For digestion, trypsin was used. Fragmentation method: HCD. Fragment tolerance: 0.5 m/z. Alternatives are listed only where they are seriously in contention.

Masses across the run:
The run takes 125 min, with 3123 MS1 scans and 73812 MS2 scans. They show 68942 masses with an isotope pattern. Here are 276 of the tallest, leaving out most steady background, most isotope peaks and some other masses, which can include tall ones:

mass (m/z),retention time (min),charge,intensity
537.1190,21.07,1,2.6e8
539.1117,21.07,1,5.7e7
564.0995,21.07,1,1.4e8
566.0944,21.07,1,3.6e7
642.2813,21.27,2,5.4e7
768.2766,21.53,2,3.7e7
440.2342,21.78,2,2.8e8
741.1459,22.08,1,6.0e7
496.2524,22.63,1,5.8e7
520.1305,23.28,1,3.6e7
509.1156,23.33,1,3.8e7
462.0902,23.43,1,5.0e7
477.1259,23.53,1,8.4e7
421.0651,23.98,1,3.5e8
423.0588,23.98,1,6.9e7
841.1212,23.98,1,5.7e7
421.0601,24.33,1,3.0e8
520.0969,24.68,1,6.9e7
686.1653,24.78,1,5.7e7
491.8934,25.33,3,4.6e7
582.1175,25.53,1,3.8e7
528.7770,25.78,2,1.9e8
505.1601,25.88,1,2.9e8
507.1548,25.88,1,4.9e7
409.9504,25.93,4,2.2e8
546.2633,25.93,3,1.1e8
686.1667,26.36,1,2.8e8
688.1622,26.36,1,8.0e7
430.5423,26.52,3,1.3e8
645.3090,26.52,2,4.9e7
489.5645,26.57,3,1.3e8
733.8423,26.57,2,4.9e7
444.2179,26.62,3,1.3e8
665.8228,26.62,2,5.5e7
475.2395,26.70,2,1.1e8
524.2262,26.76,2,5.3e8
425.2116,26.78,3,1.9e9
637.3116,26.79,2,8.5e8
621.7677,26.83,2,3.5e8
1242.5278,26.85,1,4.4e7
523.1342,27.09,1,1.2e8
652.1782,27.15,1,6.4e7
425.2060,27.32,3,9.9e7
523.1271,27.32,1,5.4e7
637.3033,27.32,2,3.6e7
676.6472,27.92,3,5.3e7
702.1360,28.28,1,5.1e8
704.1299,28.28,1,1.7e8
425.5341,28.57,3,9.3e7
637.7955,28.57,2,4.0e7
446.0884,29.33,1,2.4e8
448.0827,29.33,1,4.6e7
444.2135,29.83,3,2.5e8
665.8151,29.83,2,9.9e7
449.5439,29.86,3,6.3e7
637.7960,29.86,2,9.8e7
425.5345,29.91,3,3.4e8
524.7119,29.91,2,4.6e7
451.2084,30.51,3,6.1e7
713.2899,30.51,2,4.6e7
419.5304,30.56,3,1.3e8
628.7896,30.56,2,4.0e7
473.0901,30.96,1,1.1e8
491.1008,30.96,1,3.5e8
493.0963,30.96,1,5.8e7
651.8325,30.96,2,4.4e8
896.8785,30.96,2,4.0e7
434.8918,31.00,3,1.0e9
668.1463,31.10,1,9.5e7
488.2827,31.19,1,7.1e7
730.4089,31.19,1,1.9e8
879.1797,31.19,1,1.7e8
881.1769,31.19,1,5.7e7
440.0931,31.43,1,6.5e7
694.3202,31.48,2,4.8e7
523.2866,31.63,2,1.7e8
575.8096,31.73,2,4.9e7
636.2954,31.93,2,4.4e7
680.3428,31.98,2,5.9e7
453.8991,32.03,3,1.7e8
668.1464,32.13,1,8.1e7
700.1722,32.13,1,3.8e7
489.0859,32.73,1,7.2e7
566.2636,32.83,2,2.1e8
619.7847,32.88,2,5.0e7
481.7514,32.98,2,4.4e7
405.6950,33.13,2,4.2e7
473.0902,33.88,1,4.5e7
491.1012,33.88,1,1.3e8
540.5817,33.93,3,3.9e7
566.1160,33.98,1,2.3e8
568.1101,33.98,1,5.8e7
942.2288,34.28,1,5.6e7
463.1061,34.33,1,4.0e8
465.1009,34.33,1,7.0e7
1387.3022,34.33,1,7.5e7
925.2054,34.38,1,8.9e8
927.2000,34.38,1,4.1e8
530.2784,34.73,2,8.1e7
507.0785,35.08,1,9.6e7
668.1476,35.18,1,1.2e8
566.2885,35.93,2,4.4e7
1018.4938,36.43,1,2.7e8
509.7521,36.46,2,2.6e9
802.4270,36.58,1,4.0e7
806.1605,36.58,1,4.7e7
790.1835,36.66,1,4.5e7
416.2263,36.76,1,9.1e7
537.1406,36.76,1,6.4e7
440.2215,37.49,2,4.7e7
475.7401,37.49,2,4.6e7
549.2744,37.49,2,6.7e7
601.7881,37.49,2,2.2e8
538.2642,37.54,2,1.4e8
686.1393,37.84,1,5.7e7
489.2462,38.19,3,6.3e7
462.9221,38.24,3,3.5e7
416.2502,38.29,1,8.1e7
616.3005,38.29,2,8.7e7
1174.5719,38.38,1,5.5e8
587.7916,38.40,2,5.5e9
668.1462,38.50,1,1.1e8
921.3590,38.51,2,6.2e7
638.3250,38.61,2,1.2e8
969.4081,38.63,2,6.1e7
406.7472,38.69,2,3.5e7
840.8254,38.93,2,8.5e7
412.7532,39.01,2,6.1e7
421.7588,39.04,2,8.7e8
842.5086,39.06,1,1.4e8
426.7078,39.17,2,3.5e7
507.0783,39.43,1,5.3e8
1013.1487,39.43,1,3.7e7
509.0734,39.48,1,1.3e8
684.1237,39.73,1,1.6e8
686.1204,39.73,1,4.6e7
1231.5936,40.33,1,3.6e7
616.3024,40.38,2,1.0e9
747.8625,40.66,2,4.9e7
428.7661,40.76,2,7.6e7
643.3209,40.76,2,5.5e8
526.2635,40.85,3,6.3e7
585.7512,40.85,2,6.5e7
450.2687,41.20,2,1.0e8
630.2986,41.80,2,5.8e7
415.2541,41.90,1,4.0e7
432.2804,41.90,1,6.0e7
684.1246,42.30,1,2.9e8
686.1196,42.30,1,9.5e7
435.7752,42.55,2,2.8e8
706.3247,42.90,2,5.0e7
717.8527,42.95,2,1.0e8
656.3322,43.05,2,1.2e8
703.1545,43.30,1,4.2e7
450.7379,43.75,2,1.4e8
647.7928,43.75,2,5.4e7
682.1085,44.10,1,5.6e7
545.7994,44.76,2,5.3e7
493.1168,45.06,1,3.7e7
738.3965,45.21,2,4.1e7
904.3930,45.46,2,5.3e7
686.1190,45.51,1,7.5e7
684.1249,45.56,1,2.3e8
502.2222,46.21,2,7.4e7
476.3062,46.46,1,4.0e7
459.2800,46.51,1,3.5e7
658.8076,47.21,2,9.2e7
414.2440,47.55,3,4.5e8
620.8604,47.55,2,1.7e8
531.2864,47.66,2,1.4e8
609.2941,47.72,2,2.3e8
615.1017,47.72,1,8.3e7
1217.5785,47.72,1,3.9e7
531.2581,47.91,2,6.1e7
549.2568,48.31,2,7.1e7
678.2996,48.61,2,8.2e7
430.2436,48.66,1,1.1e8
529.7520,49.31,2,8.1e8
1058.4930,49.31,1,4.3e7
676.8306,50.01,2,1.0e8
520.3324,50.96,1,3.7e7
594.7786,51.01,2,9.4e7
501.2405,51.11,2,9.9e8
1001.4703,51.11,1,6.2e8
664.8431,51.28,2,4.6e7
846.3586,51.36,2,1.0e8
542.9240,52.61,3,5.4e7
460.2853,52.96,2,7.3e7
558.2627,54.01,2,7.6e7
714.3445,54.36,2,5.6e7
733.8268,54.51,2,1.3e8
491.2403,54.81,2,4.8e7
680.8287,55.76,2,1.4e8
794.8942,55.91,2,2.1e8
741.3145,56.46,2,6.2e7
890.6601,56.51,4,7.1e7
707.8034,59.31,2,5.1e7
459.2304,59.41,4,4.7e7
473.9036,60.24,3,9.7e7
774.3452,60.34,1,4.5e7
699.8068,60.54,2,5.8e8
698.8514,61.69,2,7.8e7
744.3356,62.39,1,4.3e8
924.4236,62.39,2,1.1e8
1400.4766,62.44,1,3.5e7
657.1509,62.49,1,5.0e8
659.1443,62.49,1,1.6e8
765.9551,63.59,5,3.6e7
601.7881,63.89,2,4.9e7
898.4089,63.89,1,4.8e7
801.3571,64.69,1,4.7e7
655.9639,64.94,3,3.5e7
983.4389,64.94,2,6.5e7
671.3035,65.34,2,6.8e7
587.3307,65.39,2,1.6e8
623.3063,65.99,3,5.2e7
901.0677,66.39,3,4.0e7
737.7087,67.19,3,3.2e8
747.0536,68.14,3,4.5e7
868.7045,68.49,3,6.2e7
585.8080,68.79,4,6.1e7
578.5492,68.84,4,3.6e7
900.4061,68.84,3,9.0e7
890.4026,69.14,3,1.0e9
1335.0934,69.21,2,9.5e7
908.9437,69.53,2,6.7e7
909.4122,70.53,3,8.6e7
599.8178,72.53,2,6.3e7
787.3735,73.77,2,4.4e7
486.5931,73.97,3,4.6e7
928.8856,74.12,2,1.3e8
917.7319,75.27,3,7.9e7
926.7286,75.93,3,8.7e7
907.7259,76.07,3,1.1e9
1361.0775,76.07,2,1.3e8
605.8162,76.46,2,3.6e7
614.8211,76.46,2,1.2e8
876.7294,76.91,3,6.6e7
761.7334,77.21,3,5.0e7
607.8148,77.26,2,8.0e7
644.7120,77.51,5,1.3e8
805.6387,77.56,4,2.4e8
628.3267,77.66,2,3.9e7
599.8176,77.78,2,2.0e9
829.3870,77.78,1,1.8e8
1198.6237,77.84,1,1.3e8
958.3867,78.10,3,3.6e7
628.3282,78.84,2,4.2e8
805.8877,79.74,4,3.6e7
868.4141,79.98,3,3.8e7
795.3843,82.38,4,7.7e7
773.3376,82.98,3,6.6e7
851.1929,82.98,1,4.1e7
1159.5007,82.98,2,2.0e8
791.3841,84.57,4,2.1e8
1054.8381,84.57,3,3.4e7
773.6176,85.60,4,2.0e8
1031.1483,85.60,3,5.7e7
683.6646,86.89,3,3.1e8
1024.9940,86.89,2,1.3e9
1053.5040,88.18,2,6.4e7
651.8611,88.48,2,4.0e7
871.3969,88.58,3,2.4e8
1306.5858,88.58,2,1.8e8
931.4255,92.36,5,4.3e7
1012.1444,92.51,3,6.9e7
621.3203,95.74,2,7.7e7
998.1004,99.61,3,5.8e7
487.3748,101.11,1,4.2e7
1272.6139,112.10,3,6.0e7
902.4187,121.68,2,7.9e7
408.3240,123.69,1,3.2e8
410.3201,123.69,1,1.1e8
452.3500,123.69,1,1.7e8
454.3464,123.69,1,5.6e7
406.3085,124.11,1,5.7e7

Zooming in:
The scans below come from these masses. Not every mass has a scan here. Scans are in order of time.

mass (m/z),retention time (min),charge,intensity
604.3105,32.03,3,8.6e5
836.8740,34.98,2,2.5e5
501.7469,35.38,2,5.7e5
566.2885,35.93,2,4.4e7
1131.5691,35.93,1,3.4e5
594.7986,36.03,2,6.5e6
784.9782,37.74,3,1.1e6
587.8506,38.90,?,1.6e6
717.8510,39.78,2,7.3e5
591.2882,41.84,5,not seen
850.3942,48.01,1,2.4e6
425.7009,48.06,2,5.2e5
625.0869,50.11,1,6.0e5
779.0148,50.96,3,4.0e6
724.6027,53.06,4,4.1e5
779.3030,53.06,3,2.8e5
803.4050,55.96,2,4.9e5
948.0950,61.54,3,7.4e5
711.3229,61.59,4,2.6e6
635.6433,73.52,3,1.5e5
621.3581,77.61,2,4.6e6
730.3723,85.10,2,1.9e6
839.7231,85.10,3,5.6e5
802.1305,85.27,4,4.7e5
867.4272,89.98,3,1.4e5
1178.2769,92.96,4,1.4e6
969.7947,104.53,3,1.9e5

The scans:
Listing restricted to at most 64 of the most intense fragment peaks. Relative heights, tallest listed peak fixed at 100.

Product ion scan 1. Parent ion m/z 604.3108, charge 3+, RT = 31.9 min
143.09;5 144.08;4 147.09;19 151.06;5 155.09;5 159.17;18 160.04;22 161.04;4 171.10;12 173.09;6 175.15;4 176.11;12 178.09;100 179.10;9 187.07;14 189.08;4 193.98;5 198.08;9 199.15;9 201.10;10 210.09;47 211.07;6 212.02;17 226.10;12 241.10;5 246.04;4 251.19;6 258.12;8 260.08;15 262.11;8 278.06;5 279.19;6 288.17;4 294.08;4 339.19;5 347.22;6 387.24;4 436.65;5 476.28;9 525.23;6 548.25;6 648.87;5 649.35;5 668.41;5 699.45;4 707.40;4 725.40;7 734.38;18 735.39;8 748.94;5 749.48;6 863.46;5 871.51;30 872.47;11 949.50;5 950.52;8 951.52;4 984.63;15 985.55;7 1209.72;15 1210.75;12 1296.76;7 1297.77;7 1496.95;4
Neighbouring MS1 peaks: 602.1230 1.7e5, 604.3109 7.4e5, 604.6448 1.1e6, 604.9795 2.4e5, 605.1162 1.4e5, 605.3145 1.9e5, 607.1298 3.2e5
Ranked matches:
1. KSVAESPQLHEEESLK: very strong
Identified fragments: 147.09 = y1, 198.08 = b2-H2O, 199.15 = b2-NH3, 258.12 = b5^2+, 260.08 = y2, 347.22 = y3, 476.28 = y4, 648.87 = y11^2+, 668.41 = b12^2+, 699.45 = b7, 734.38 = y6, 735.39 = y6 M+1, 748.94 = y13^2+, 871.51 = y7, 872.47 = y7 M+1, 984.63 = y8, 985.55 = y8 M+1, 1209.72 = y10, 1210.75 = y10 M+1, 1296.76 = y11, 1297.77 = y11 M+1

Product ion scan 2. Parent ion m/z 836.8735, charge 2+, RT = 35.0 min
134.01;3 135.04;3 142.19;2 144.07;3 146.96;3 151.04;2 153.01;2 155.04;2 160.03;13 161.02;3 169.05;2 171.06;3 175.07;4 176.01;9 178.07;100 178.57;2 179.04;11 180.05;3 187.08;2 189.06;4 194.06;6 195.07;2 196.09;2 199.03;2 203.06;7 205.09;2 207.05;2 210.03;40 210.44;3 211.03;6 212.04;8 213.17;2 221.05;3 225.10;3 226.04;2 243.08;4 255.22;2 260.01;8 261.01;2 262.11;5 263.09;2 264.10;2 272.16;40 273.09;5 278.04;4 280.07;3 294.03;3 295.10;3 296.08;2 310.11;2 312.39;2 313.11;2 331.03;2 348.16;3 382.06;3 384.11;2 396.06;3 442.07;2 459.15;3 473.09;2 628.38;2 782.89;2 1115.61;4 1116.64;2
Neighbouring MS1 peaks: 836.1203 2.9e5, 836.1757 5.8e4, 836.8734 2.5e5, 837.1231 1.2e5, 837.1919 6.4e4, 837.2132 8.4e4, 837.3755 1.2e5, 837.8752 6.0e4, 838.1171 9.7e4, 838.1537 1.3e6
Ranked matches:
1. DTNQVDQEDQLDPR: strong
Identified fragments: 175.07 = y1, 189.06 = a2, 255.22 = y2-NH3, 272.16 = y2, 442.07 = b4-NH3, 459.15 = b4, 628.38 = y5, 1115.61 = y9, 1116.64 = y9 M+1

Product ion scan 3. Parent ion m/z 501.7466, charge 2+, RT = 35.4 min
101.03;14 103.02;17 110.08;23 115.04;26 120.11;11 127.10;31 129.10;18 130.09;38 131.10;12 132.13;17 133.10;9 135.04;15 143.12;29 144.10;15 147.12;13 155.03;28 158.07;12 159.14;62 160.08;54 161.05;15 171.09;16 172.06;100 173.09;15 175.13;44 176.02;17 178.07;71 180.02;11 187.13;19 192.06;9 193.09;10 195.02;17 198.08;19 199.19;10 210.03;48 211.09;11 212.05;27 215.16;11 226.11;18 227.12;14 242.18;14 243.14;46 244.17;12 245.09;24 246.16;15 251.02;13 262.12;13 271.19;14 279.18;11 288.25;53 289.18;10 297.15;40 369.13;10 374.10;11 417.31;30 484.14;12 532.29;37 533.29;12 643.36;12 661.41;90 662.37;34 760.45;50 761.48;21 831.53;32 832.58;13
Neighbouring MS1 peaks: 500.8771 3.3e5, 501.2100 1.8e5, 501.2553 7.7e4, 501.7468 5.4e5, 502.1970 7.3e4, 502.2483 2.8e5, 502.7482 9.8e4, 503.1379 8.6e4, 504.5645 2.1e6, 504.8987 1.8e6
Ranked matches:
1. GNAVEDELR: very strong
Identified fragments: 155.03 = b2-NH3, 172.06 = b2, 175.13 = y1, 215.16 = a3, 226.11 = b3-NH3, 243.14 = b3, 271.19 = y2-NH3, 288.25 = y2, 417.31 = y3, 532.29 = y4, 533.29 = y4 M+1, 643.36 = y5-H2O, 661.41 = y5, 662.37 = y5 M+1, 760.45 = y6, 761.48 = y6 M+1, 831.53 = y7, 832.58 = y7 M+1

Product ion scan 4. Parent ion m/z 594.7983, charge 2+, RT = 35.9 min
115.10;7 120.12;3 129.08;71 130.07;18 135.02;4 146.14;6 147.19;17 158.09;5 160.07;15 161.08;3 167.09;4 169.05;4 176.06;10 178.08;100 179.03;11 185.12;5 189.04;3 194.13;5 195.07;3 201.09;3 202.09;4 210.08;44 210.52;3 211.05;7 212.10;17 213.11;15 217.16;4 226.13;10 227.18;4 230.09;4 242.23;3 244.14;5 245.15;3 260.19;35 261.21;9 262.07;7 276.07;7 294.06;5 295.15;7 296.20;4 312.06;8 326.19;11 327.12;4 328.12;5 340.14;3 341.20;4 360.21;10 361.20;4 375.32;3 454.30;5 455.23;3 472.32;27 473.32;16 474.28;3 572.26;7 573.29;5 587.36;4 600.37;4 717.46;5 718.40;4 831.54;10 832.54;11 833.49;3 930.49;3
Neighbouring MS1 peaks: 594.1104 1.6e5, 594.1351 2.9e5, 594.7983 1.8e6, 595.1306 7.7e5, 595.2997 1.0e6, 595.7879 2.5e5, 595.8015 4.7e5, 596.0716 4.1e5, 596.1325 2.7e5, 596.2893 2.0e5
Ranked matches:
1. GD(+57.02)KPFDPDLK: weak
2. (+57.02)-GDKPFDPDLK: weak
Positional isomers that this scan does not fully resolve.
Identified fragments, assuming the first: 120.12 = immonium F, 129.08 = y1-H2O, 147.19 = y1, 202.09 = a2, 212.10 = b2-H2O, 230.09 = b2, 242.23 = y2-H2O, 260.19 = y2, 340.14 = b3-H2O, 341.20 = b3-NH3, 375.32 = y3, 454.30 = y4-H2O, 472.32 = y4, 587.36 = y5, 831.54 = y7

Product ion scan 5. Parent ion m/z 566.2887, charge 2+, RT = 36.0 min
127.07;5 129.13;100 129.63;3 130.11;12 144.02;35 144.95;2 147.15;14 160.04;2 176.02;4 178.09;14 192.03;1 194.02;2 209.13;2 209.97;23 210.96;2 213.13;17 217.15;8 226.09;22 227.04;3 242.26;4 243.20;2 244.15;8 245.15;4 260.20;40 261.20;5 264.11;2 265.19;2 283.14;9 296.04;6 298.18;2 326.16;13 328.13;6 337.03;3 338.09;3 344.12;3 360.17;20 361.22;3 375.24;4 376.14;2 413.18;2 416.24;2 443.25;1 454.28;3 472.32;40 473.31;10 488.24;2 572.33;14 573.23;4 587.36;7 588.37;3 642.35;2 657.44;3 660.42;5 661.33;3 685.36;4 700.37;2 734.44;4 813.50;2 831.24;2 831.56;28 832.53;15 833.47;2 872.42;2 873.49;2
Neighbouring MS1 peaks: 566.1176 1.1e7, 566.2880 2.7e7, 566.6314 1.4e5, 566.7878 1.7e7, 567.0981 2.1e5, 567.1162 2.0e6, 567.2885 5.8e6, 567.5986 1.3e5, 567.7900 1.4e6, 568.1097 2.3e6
Ranked matches:
1. GDKPFDPDLK: very strong
Identified fragments: 129.13 = y1-H2O, 147.15 = y1, 242.26 = y2-H2O, 260.20 = y2, 283.14 = b3-H2O, 375.24 = y3, 416.24 = y7^2+, 454.28 = y4-H2O, 472.32 = y4, 473.31 = y4 M+1, 587.36 = y5, 588.37 = y5 M+1, 642.35 = b6-H2O, 660.42 = b6, 661.33 = b6 M+1, 734.44 = y6, 813.50 = y7-H2O, 831.56 = y7, 832.53 = y7 M+1, 872.42 = b8, 873.49 = b8 M+1

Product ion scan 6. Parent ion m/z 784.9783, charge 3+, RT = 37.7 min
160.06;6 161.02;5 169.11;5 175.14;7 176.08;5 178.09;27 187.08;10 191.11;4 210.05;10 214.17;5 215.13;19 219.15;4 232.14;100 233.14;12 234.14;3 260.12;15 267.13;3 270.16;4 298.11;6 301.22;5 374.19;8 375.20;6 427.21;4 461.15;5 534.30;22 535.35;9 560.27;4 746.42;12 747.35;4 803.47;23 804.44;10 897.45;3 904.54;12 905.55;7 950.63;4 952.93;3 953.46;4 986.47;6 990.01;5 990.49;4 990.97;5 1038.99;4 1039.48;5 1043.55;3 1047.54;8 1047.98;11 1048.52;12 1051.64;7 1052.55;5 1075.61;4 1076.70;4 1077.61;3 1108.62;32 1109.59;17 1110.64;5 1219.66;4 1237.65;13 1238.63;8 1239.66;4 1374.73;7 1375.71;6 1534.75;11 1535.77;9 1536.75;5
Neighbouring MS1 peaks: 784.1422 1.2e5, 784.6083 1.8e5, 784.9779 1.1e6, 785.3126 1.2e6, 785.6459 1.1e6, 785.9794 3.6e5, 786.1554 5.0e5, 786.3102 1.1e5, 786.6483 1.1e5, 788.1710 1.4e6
Ranked matches:
1. C(+57.02)VDGQC(+57.02)VC(+57.02)HEGFTGPDC(+57.02)AQR: very strong
Identified fragments: 175.14 = y1, 232.14 = a2, 260.12 = b2, 374.19 = y3, 534.30 = y4, 535.35 = y4 M+1, 560.27 = b5, 746.42 = y6, 747.35 = y6 M+1, 803.47 = y7, 897.45 = y15^2+, 904.54 = y8, 905.55 = y8 M+1, 990.01 = y17^2+, 1047.54 = y18^2+, 1051.64 = y9, 1052.55 = y9 M+1, 1108.62 = y10, 1109.59 = y10 M+1, 1219.66 = y11-H2O, 1237.65 = y11, 1238.63 = y11 M+1, 1374.73 = y12, 1375.71 = y12 M+1, 1534.75 = y13, 1535.77 = y13 M+1

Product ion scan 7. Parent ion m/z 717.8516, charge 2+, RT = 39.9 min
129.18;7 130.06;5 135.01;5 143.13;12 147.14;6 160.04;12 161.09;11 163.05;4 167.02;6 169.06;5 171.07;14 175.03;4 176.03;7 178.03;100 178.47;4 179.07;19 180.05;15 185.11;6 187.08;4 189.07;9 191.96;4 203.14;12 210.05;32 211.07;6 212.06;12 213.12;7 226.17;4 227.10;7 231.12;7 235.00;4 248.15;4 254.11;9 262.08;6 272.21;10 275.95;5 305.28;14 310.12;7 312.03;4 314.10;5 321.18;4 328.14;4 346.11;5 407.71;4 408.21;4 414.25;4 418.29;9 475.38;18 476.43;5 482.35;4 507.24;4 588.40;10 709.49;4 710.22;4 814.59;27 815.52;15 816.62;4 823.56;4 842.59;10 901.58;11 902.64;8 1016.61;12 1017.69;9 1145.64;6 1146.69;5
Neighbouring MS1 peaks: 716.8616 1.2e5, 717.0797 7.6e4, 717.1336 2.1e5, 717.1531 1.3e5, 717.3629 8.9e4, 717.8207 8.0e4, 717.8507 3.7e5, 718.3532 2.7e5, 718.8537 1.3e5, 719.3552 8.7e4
Ranked matches:
1. STTEDSPELGIGTK: very strong
Identified fragments: 129.18 = y1-H2O, 147.14 = y1, 171.07 = b2-H2O, 189.07 = b2, 231.12 = y2-NH3, 248.15 = y2, 272.21 = b3-H2O, 305.28 = y3, 418.29 = y4, 475.38 = y5, 476.43 = y5 M+1, 588.40 = y6, 814.59 = y8, 815.52 = y8 M+1, 901.58 = y9, 902.64 = y9 M+1, 1016.61 = y10, 1017.69 = y10 M+1, 1145.64 = y11, 1146.69 = y11 M+1

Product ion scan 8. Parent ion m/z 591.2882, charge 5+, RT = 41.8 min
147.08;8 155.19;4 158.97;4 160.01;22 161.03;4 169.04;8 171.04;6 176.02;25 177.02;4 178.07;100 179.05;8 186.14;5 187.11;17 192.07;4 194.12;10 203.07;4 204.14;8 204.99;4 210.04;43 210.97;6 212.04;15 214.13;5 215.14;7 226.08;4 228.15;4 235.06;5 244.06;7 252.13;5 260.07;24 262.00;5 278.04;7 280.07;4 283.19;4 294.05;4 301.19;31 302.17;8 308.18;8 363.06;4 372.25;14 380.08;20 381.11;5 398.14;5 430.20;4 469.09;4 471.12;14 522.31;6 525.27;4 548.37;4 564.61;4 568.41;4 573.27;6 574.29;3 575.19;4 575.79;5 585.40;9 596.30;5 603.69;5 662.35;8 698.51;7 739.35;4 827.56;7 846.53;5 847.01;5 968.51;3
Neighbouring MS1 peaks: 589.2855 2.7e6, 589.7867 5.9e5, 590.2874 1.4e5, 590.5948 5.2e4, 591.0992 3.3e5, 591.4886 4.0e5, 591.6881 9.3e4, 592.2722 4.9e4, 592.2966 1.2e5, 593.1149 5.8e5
Ranked matches:
1. NHKEEM(+57.02)SQLTGQNSGDVNVEINVAPGK: very weak
2. NHKEEMSQLTGQNSGD(+57.02)VNVEINVAPGK: very weak
3. NHKEE(+57.02)MSQLTGQNSGDVNVEINVAPGK: very weak
Positional isomers that this scan does not fully resolve.
Identified fragments, assuming the first: 147.08 = y1, 187.11 = y2-NH3 or y4^2+, 204.14 = y2, 235.06 = b2-NH3, 252.13 = b2, 283.19 = y3-H2O, 301.19 = y3, 372.25 = y4, 380.08 = b3, 381.11 = b3 M+1, 471.12 = y5, 585.40 = y6, 698.51 = y7, 827.56 = y8

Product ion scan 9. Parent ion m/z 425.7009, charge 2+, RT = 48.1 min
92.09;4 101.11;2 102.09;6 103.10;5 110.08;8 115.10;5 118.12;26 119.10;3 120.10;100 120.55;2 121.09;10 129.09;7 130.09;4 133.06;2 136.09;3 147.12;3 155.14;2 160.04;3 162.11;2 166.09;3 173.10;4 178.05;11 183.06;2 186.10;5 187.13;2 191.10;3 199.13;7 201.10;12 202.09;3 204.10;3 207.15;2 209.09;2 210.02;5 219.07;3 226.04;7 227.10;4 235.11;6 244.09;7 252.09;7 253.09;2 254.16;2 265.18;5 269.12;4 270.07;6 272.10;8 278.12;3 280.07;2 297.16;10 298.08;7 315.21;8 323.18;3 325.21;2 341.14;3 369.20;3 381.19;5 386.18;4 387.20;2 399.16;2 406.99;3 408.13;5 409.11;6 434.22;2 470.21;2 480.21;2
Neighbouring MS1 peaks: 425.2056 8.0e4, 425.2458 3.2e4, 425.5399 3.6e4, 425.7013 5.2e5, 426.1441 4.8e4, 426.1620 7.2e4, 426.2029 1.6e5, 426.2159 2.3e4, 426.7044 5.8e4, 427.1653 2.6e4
Ranked matches:
1. ENAEAAFV: strong
Identified fragments: 102.09 = a1, 118.12 = y1, 120.10 = immonium F, 244.09 = b2, 265.18 = y2, 297.16 = b3-H2O, 315.21 = b3

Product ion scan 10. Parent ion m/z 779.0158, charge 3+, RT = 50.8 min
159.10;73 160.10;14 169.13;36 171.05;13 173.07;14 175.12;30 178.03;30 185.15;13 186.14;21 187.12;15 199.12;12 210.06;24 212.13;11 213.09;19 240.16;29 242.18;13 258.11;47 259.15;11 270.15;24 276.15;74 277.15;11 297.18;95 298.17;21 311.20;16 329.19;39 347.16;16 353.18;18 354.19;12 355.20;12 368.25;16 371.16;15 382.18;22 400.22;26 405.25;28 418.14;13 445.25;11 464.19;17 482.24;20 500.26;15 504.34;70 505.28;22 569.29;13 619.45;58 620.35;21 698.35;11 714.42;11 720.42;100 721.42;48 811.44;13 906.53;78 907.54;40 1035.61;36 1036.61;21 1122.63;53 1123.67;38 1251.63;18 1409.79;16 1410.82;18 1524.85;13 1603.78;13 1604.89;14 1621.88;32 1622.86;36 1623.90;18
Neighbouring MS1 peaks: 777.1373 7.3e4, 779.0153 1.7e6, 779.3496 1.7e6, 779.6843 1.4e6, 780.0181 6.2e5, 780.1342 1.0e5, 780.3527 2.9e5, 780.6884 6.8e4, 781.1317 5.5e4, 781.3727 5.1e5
Ranked matches:
1. SSTAAPAQPDGTESEWTDVETR: very strong
Identified fragments: 159.10 = immonium W, 175.12 = b2 or y1, 276.15 = b3 or y2, 329.19 = b4-H2O, 347.16 = b4, 400.22 = b5-H2O, 405.25 = y3, 418.14 = b5, 504.34 = y4, 505.28 = y4 M+1, 619.45 = y5, 620.35 = y5 M+1, 714.42 = b8, 720.42 = y6, 721.42 = y6 M+1, 811.44 = b9 or y14^2+, 906.53 = y7, 907.54 = y7 M+1, 1035.61 = y8, 1036.61 = y8 M+1, 1122.63 = y9, 1123.67 = y9 M+1, 1251.63 = y10, 1409.79 = y12, 1410.82 = y12 M+1, 1524.85 = y13, 1603.78 = y14-H2O, 1604.89 = y14-H2O M+1, 1621.88 = y14, 1622.86 = y14 M+1

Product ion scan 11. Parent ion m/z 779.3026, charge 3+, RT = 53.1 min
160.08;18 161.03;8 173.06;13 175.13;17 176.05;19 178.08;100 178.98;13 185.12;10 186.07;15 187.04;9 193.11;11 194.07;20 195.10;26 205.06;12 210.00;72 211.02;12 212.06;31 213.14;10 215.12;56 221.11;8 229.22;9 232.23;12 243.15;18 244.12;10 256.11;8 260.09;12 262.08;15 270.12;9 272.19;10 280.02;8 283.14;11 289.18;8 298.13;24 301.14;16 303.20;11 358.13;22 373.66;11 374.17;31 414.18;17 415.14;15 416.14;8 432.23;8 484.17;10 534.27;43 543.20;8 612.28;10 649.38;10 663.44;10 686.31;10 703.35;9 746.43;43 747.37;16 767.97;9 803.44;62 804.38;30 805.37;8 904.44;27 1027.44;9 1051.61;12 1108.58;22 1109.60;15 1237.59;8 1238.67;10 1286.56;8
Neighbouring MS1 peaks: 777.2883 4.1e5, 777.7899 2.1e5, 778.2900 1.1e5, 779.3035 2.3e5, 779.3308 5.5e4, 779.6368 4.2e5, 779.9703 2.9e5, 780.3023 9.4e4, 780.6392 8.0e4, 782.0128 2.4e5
Compared with scan 6, the neutral mass is about 17.03 Da lighter. Shared peaks include scan 6's y3, y4, y6, y7, y8, y9, y10 and y11. Moved by the same mass: that scan's b5 to 543.20.
Ranked matches:
1. C(+57.02)VDGQ(-17.03)C(+57.02)VC(+57.02)HEGFTGPDC(+57.02)AQR: moderate
Identified fragments: 175.13 = y1, 232.23 = a2, 260.09 = b2, 303.20 = y2, 374.17 = y3, 414.18 = b4-H2O, 432.23 = b4, 534.27 = y4, 543.20 = b5, 649.38 = y5, 703.35 = b6, 746.43 = y6, 747.37 = y6 M+1, 767.97 = y13^2+, 803.44 = y7, 804.38 = y7 M+1, 904.44 = y8, 1051.61 = y9, 1108.58 = y10, 1109.60 = y10 M+1, 1237.59 = y11

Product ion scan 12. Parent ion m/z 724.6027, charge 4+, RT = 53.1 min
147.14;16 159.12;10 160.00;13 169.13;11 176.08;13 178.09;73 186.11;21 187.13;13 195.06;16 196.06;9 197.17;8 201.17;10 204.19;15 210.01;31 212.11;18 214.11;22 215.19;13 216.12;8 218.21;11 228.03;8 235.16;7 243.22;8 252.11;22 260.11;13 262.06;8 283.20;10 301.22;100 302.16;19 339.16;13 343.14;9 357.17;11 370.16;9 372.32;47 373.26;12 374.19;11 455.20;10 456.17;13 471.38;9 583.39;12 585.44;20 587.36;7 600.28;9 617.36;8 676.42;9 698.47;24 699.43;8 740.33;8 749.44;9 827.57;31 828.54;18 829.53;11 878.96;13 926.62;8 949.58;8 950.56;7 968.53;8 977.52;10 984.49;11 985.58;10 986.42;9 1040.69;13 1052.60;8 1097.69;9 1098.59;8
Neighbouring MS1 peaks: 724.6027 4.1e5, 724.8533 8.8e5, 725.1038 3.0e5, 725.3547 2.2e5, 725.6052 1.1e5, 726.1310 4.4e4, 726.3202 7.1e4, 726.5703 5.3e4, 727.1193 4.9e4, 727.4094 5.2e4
Ranked matches:
1. NHKEEMSQLTGQNSGDVNVEINVAPGK: very strong
Identified fragments: 147.14 = y1, 204.19 = y2, 235.16 = b2-NH3, 252.11 = b2, 283.20 = y3-H2O, 301.22 = y3, 372.32 = y4, 373.26 = y4 M+1, 471.38 = y5, 585.44 = y6, 698.47 = y7, 699.43 = y7 M+1, 740.33 = b13-H2O^2+, 749.44 = b13^2+, 827.57 = y8, 828.54 = y8 M+1, 878.96 = b16^2+, 926.62 = y9, 984.49 = b8, 1040.69 = y10, 1097.69 = b9

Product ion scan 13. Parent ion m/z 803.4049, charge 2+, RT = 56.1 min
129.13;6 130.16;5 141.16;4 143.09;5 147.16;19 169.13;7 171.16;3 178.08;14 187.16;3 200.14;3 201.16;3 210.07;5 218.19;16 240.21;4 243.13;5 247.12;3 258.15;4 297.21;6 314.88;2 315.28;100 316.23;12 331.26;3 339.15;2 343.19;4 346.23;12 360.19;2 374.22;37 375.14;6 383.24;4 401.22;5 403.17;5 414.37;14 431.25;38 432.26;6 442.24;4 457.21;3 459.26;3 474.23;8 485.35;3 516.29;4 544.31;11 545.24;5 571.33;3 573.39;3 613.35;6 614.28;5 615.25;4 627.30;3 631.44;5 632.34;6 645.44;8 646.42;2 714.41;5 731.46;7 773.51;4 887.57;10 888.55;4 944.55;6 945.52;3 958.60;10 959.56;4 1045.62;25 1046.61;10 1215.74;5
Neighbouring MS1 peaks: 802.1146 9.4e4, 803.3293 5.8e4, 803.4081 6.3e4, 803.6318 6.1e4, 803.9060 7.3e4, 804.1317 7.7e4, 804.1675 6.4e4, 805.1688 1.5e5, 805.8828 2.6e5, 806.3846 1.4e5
Ranked matches:
1. QYVGLSANQC(+57.02)AVPAK: very strong
Identified fragments: 129.13 = y1-H2O, 147.16 = y1, 200.14 = y2-H2O, 201.16 = y2-NH3, 218.19 = y2, 297.21 = y3-H2O, 315.28 = y3, 374.22 = b3-NH3, 375.14 = b3-NH3 M+1, 414.37 = y4, 431.25 = b4-NH3, 432.26 = b4-NH3 M+1, 485.35 = y5, 544.31 = b5-NH3, 545.24 = b5-NH3 M+1, 631.44 = b6-NH3, 645.44 = y6, 646.42 = y6 M+1, 773.51 = y7, 887.57 = y8, 888.55 = y8 M+1, 944.55 = b9-NH3, 945.52 = b9-NH3 M+1, 958.60 = y9, 959.56 = y9 M+1, 1045.62 = y10, 1046.61 = y10 M+1, 1215.74 = y12

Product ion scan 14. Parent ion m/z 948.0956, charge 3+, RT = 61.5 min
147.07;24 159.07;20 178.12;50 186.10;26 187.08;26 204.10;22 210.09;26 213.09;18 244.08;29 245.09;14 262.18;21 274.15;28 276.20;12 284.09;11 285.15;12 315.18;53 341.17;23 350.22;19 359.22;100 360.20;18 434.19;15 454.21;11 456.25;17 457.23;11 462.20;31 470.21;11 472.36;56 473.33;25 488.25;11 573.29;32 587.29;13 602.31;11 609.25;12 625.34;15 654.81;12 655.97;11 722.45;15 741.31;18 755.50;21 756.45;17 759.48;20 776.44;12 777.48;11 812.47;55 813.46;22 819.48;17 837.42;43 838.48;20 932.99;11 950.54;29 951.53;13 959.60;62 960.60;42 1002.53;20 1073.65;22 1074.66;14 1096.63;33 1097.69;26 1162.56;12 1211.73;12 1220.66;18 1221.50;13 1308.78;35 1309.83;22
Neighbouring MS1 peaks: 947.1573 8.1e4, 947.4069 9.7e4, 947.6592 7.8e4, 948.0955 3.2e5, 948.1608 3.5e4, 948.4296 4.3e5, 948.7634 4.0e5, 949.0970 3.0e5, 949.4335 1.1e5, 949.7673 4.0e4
Ranked matches:
1. ADQFANEWGQSGKDPN(+0.98)HFGPADLPDK: strong
Identified fragments: 147.07 = y1, 159.07 = immonium W, 187.08 = b2, 262.18 = y2, 315.18 = b3, 359.22 = y3, 360.20 = y3 M+1, 462.20 = b4, 472.36 = y4, 587.29 = y5, 755.50 = y7, 776.44 = b7 or y14^2+, 812.47 = y8, 813.46 = y8 M+1, 959.60 = y9, 960.60 = y9 M+1, 1096.63 = y10, 1097.69 = y10 M+1, 1211.73 = y11, 1308.78 = y12, 1309.83 = y12 M+1

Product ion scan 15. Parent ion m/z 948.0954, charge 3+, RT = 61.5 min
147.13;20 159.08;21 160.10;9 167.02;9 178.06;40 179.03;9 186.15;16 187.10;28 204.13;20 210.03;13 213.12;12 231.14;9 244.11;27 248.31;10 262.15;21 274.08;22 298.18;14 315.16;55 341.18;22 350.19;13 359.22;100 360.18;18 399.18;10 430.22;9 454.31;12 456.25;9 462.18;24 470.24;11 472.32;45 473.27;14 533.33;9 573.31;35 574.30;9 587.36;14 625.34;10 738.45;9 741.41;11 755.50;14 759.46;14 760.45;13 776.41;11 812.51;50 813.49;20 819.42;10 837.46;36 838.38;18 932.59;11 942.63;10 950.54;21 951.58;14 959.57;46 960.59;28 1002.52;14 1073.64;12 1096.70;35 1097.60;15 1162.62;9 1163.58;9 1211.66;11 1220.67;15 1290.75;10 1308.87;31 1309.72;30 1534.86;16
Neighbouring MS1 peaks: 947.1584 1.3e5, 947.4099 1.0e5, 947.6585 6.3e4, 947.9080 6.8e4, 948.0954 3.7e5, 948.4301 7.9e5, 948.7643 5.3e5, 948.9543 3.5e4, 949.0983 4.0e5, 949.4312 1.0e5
Same precursor as scan 14 and at about the same time. Shared peaks include that scan's y4, y5, y7, y8, y9, y10, y11 and y12.
Ranked matches:
1. ADQFANEWGQSGKDPN(+0.98)HFGPADLPDK: strong
Identified fragments: 147.13 = y1, 159.08 = immonium W, 187.10 = b2, 244.11 = y2-H2O, 262.15 = y2, 298.18 = b3-NH3, 315.16 = b3, 341.18 = y3-H2O, 359.22 = y3, 360.18 = y3 M+1, 454.31 = y4-H2O, 462.18 = b4, 472.32 = y4, 473.27 = y4 M+1, 533.33 = b5, 587.36 = y5, 738.45 = y7-NH3, 755.50 = y7, 776.41 = b7 or y14^2+, 812.51 = y8, 813.49 = y8 M+1, 942.63 = b17^2+, 959.57 = y9, 960.59 = y9 M+1, 1096.70 = y10, 1097.60 = y10 M+1, 1211.66 = y11, 1308.87 = y12, 1309.72 = y12 M+1

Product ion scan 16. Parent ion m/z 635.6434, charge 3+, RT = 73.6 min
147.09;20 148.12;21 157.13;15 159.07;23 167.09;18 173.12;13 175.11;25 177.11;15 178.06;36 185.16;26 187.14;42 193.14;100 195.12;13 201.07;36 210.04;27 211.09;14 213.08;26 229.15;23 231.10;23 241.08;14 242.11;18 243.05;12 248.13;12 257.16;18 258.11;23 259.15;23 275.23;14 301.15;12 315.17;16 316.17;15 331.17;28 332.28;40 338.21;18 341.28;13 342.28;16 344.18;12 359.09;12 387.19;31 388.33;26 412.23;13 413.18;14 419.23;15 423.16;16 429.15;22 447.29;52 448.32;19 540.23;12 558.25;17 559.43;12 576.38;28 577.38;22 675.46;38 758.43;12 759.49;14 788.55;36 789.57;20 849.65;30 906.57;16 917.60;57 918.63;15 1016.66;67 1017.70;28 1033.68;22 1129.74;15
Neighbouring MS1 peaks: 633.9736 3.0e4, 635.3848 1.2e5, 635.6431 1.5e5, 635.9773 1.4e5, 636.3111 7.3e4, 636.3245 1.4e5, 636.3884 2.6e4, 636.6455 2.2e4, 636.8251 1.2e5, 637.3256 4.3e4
Ranked matches:
1. EEMGEEAIVELVEN(+0.98)GKK: very strong
Identified fragments: 147.09 = y1, 231.10 = a2, 275.23 = y2, 332.28 = y3, 419.23 = a4, 447.29 = b4 or y4, 558.25 = b5-H2O, 576.38 = y5, 675.46 = y6, 758.43 = y14^2+ or b7-H2O, 788.55 = y7, 789.57 = y7 M+1, 917.60 = y8, 918.63 = y8 M+1, 1016.66 = y9, 1017.70 = y9 M+1, 1129.74 = y10

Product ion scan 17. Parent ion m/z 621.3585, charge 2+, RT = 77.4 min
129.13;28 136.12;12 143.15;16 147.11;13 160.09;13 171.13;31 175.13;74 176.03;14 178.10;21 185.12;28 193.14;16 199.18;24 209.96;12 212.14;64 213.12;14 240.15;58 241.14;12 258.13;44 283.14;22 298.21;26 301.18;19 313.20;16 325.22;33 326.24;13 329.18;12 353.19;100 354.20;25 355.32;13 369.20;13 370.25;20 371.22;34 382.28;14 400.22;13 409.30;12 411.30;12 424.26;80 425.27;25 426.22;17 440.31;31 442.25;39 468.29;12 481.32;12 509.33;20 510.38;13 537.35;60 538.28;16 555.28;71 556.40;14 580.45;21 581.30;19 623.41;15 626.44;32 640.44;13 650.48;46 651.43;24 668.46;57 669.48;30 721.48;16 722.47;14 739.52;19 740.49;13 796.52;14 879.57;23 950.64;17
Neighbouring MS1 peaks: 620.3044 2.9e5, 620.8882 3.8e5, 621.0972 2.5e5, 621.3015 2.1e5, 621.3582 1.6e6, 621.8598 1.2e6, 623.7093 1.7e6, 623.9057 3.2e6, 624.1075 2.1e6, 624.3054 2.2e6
Ranked matches:
1. EQLALIAGTAVVG: very strong
Identified fragments: 175.13 = y2, 240.15 = b2-H2O, 258.13 = b2, 353.19 = b3-H2O, 371.22 = b3, 424.26 = b4-H2O, 442.25 = b4, 537.35 = b5-H2O, 555.28 = b5, 556.40 = b5 M+1, 640.44 = a6, 668.46 = b6, 669.48 = b6 M+1, 721.48 = b7-H2O, 739.52 = b7, 796.52 = b8, 879.57 = b9-H2O, 950.64 = b10-H2O

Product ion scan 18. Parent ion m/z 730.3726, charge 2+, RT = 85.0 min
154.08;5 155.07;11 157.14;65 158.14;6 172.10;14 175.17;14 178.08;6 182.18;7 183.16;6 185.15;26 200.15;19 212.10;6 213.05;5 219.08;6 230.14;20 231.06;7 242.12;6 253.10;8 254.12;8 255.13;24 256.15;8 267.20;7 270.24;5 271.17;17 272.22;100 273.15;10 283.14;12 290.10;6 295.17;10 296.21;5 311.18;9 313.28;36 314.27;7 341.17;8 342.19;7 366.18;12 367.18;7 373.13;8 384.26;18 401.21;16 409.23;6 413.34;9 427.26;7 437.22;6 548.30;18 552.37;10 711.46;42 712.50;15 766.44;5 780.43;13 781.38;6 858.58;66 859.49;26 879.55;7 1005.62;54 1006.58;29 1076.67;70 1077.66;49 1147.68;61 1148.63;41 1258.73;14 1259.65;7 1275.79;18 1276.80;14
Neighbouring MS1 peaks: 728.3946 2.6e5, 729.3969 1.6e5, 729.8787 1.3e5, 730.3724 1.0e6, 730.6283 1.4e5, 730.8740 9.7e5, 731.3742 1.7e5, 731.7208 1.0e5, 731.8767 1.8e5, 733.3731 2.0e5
Ranked matches:
1. AIQAAFFYFEPR: very strong
Identified fragments: 157.14 = a2, 175.17 = y1, 185.15 = b2, 255.13 = y2-NH3, 272.22 = y2, 295.17 = b3-H2O, 313.28 = b3, 366.18 = b4-H2O, 384.26 = b4, 401.21 = y3, 427.26 = a5, 437.22 = b5-H2O, 548.30 = y4, 711.46 = y5, 712.50 = y5 M+1, 858.58 = y6, 859.49 = y6 M+1, 1005.62 = y7, 1006.58 = y7 M+1, 1076.67 = y8, 1077.66 = y8 M+1, 1147.68 = y9, 1148.63 = y9 M+1, 1258.73 = y10-NH3, 1259.65 = y10-NH3 M+1, 1275.79 = y10, 1276.80 = y10 M+1

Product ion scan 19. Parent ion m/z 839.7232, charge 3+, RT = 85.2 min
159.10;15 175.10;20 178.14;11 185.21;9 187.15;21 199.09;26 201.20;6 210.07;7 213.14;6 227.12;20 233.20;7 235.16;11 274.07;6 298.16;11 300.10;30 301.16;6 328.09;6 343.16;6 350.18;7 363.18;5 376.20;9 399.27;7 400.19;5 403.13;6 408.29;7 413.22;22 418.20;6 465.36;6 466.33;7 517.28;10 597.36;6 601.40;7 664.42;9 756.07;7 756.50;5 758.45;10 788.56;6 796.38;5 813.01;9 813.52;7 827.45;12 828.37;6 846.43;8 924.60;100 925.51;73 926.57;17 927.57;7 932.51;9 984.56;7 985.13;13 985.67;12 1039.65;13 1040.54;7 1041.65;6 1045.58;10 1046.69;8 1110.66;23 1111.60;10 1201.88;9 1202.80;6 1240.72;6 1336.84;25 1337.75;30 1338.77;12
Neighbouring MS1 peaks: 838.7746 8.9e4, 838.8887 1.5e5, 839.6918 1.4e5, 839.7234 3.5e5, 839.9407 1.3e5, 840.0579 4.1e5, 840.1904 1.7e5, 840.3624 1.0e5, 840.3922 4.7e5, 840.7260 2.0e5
Ranked matches:
1. DALVDFSAQYAPEADPYFVQDR: very strong
Identified fragments: 159.10 = a2, 175.10 = y1, 187.15 = b2, 300.10 = b3, 399.27 = b4, 418.20 = y3, 517.28 = y4, 664.42 = y5, 788.56 = b15-H2O^2+, 827.45 = y6, 828.37 = y6 M+1, 924.60 = y7, 925.51 = y7 M+1, 1039.65 = y8, 1040.54 = y8 M+1, 1110.66 = y9 or b10, 1201.88 = y21^2+, 1336.84 = y11

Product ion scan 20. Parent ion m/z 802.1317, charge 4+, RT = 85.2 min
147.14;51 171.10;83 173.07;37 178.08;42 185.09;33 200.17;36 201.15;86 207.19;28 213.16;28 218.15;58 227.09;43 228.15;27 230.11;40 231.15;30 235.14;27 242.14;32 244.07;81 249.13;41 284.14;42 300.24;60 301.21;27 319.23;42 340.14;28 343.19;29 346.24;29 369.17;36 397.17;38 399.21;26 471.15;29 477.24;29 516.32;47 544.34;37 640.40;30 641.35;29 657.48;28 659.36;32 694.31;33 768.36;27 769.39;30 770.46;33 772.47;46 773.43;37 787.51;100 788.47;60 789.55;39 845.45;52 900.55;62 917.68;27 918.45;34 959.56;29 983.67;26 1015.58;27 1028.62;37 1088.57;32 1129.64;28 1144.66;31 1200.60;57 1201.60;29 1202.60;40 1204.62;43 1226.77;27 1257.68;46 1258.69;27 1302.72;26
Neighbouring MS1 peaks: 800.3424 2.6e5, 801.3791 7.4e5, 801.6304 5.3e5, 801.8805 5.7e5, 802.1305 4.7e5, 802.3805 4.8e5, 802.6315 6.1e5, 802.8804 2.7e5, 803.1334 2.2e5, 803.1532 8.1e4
Ranked matches:
1. PEGLFLQDNIVAEFSVDENGHMC(+57.02)ATAKGR: strong
Identified fragments: 227.09 = b2, 284.14 = b3, 343.19 = y3-NH3, 397.17 = b4, 544.34 = b5, 657.48 = b6, 768.36 = b7-NH3, 769.39 = y21^3+, 787.51 = b14^2+, 900.55 = b8, 1088.57 = y10, 1202.60 = y11, 1226.77 = b11

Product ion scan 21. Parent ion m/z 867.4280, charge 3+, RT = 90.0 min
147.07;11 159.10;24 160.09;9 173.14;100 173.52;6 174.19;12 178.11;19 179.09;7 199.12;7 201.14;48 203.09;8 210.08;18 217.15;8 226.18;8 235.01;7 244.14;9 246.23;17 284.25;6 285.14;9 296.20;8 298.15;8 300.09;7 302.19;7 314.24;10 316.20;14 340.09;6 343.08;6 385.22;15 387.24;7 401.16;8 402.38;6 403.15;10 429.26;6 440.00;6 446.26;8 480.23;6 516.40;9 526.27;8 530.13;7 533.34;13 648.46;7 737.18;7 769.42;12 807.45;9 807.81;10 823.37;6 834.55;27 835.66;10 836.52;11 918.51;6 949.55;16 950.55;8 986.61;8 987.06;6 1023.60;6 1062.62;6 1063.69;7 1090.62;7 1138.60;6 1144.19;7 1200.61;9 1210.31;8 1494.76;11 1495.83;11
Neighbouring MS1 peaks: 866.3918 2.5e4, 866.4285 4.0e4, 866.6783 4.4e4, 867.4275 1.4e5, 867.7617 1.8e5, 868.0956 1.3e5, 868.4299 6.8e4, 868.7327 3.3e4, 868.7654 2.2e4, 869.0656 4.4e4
Ranked matches:
1. SILSDISFDKTDESLDWDSSLVK: very strong
Identified fragments: 147.07 = y1, 159.10 = immonium W, 173.14 = a2, 201.14 = b2, 246.23 = y2, 296.20 = b3-H2O, 314.24 = b3, 401.16 = b4, 429.26 = y4-NH3, 446.26 = y4, 516.40 = b5, 533.34 = y5, 648.46 = y6, 834.55 = y7, 835.66 = y7 M+1, 949.55 = y8, 986.61 = y17^2+, 1062.62 = y9, 1144.19 = y20^2+, 1200.61 = y21^2+, 1494.76 = y13, 1495.83 = y13 M+1

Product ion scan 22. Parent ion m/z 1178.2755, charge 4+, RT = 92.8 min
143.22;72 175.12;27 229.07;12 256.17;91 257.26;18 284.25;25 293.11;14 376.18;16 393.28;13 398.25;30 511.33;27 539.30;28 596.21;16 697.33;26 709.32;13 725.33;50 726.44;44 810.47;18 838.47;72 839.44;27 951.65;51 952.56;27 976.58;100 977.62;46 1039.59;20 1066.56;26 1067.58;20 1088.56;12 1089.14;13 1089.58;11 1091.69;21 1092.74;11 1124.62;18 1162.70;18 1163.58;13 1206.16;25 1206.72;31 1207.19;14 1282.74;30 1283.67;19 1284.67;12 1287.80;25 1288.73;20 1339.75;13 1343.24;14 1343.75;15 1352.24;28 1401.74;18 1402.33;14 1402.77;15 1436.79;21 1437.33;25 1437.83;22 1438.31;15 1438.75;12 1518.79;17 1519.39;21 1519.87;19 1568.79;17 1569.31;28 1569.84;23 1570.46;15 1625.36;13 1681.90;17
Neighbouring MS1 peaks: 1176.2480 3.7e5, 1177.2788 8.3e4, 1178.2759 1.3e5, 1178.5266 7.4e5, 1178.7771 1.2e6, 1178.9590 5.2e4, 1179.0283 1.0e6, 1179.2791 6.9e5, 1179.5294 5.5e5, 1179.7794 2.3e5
Ranked matches:
1. VPGERWISNC(+57.02)QSC(+57.02)VC(+57.02)DKGTVSVQC(+57.02)VPMEC(+57.02)PAPDQPQEC(+57.02)SR isolated at M+2: very weak
Identified fragments: 175.12 = y1, 511.33 = a5 or b9-H2O^2+, 539.30 = b5, 697.33 = a6, 725.33 = b6, 810.47 = a7, 838.47 = b7, 839.44 = b7 M+1, 1039.59 = b9, 1089.14 = b28^3+

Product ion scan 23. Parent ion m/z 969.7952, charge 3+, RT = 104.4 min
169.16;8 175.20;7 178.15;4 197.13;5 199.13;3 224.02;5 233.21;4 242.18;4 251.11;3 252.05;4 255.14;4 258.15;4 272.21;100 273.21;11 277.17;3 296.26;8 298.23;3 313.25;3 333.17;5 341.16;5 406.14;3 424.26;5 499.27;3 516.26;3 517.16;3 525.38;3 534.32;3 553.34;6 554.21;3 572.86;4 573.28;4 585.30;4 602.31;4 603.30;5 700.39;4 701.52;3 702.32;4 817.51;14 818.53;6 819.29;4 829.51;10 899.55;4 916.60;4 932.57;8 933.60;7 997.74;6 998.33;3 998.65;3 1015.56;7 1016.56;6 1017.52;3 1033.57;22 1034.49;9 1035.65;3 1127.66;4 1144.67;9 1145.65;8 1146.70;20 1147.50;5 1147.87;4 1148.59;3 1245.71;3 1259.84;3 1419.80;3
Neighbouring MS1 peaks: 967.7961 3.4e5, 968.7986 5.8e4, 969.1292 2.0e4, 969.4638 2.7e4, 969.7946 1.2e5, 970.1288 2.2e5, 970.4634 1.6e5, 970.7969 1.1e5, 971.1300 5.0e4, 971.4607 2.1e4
Ranked matches: unassigned

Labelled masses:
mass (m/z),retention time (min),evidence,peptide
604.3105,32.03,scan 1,KSVAESPQLHEEESLK
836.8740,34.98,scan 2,DTNQVDQEDQLDPR
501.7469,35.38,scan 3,GNAVEDELR
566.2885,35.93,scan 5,GDKPFDPDLK
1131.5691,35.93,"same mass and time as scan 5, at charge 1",GDKPFDPDLK
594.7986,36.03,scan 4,GD(+57.02)KPFDPDLK (only a guess)
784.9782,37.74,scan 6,C(+57.02)VDGQC(+57.02)VC(+57.02)HEGFTGPDC(+57.02)AQR
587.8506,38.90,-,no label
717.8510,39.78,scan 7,STTEDSPELGIGTK
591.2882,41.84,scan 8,NHKEEM(+57.02)SQLTGQNSGDVNVEINVAPGK (only a guess)
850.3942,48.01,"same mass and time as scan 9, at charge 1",ENAEAAFV
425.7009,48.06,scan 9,ENAEAAFV
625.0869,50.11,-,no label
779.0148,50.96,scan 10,SSTAAPAQPDGTESEWTDVETR
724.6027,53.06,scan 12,NHKEEMSQLTGQNSGDVNVEINVAPGK
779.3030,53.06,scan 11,C(+57.02)VDGQ(-17.03)C(+57.02)VC(+57.02)HEGFTGPDC(+57.02)AQR (uncertain)
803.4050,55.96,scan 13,QYVGLSANQC(+57.02)AVPAK
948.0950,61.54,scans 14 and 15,ADQFANEWGQSGKDPN(+0.98)HFGPADLPDK
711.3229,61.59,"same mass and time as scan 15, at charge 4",ADQFANEWGQSGKDPN(+0.98)HFGPADLPDK
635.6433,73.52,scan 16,EEMGEEAIVELVEN(+0.98)GKK
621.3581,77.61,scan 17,EQLALIAGTAVVG
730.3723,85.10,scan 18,AIQAAFFYFEPR
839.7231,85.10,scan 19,DALVDFSAQYAPEADPYFVQDR
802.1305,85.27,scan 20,PEGLFLQDNIVAEFSVDENGHMC(+57.02)ATAKGR
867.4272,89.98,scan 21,SILSDISFDKTDESLDWDSSLVK
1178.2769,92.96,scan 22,VPGERWISNC(+57.02)QSC(+57.02)VC(+57.02)DKGTVSVQC(+57.02)VPMEC(+57.02)PAPDQPQEC(+57.02)SR isolated at M+2 (only a guess)
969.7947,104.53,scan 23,no label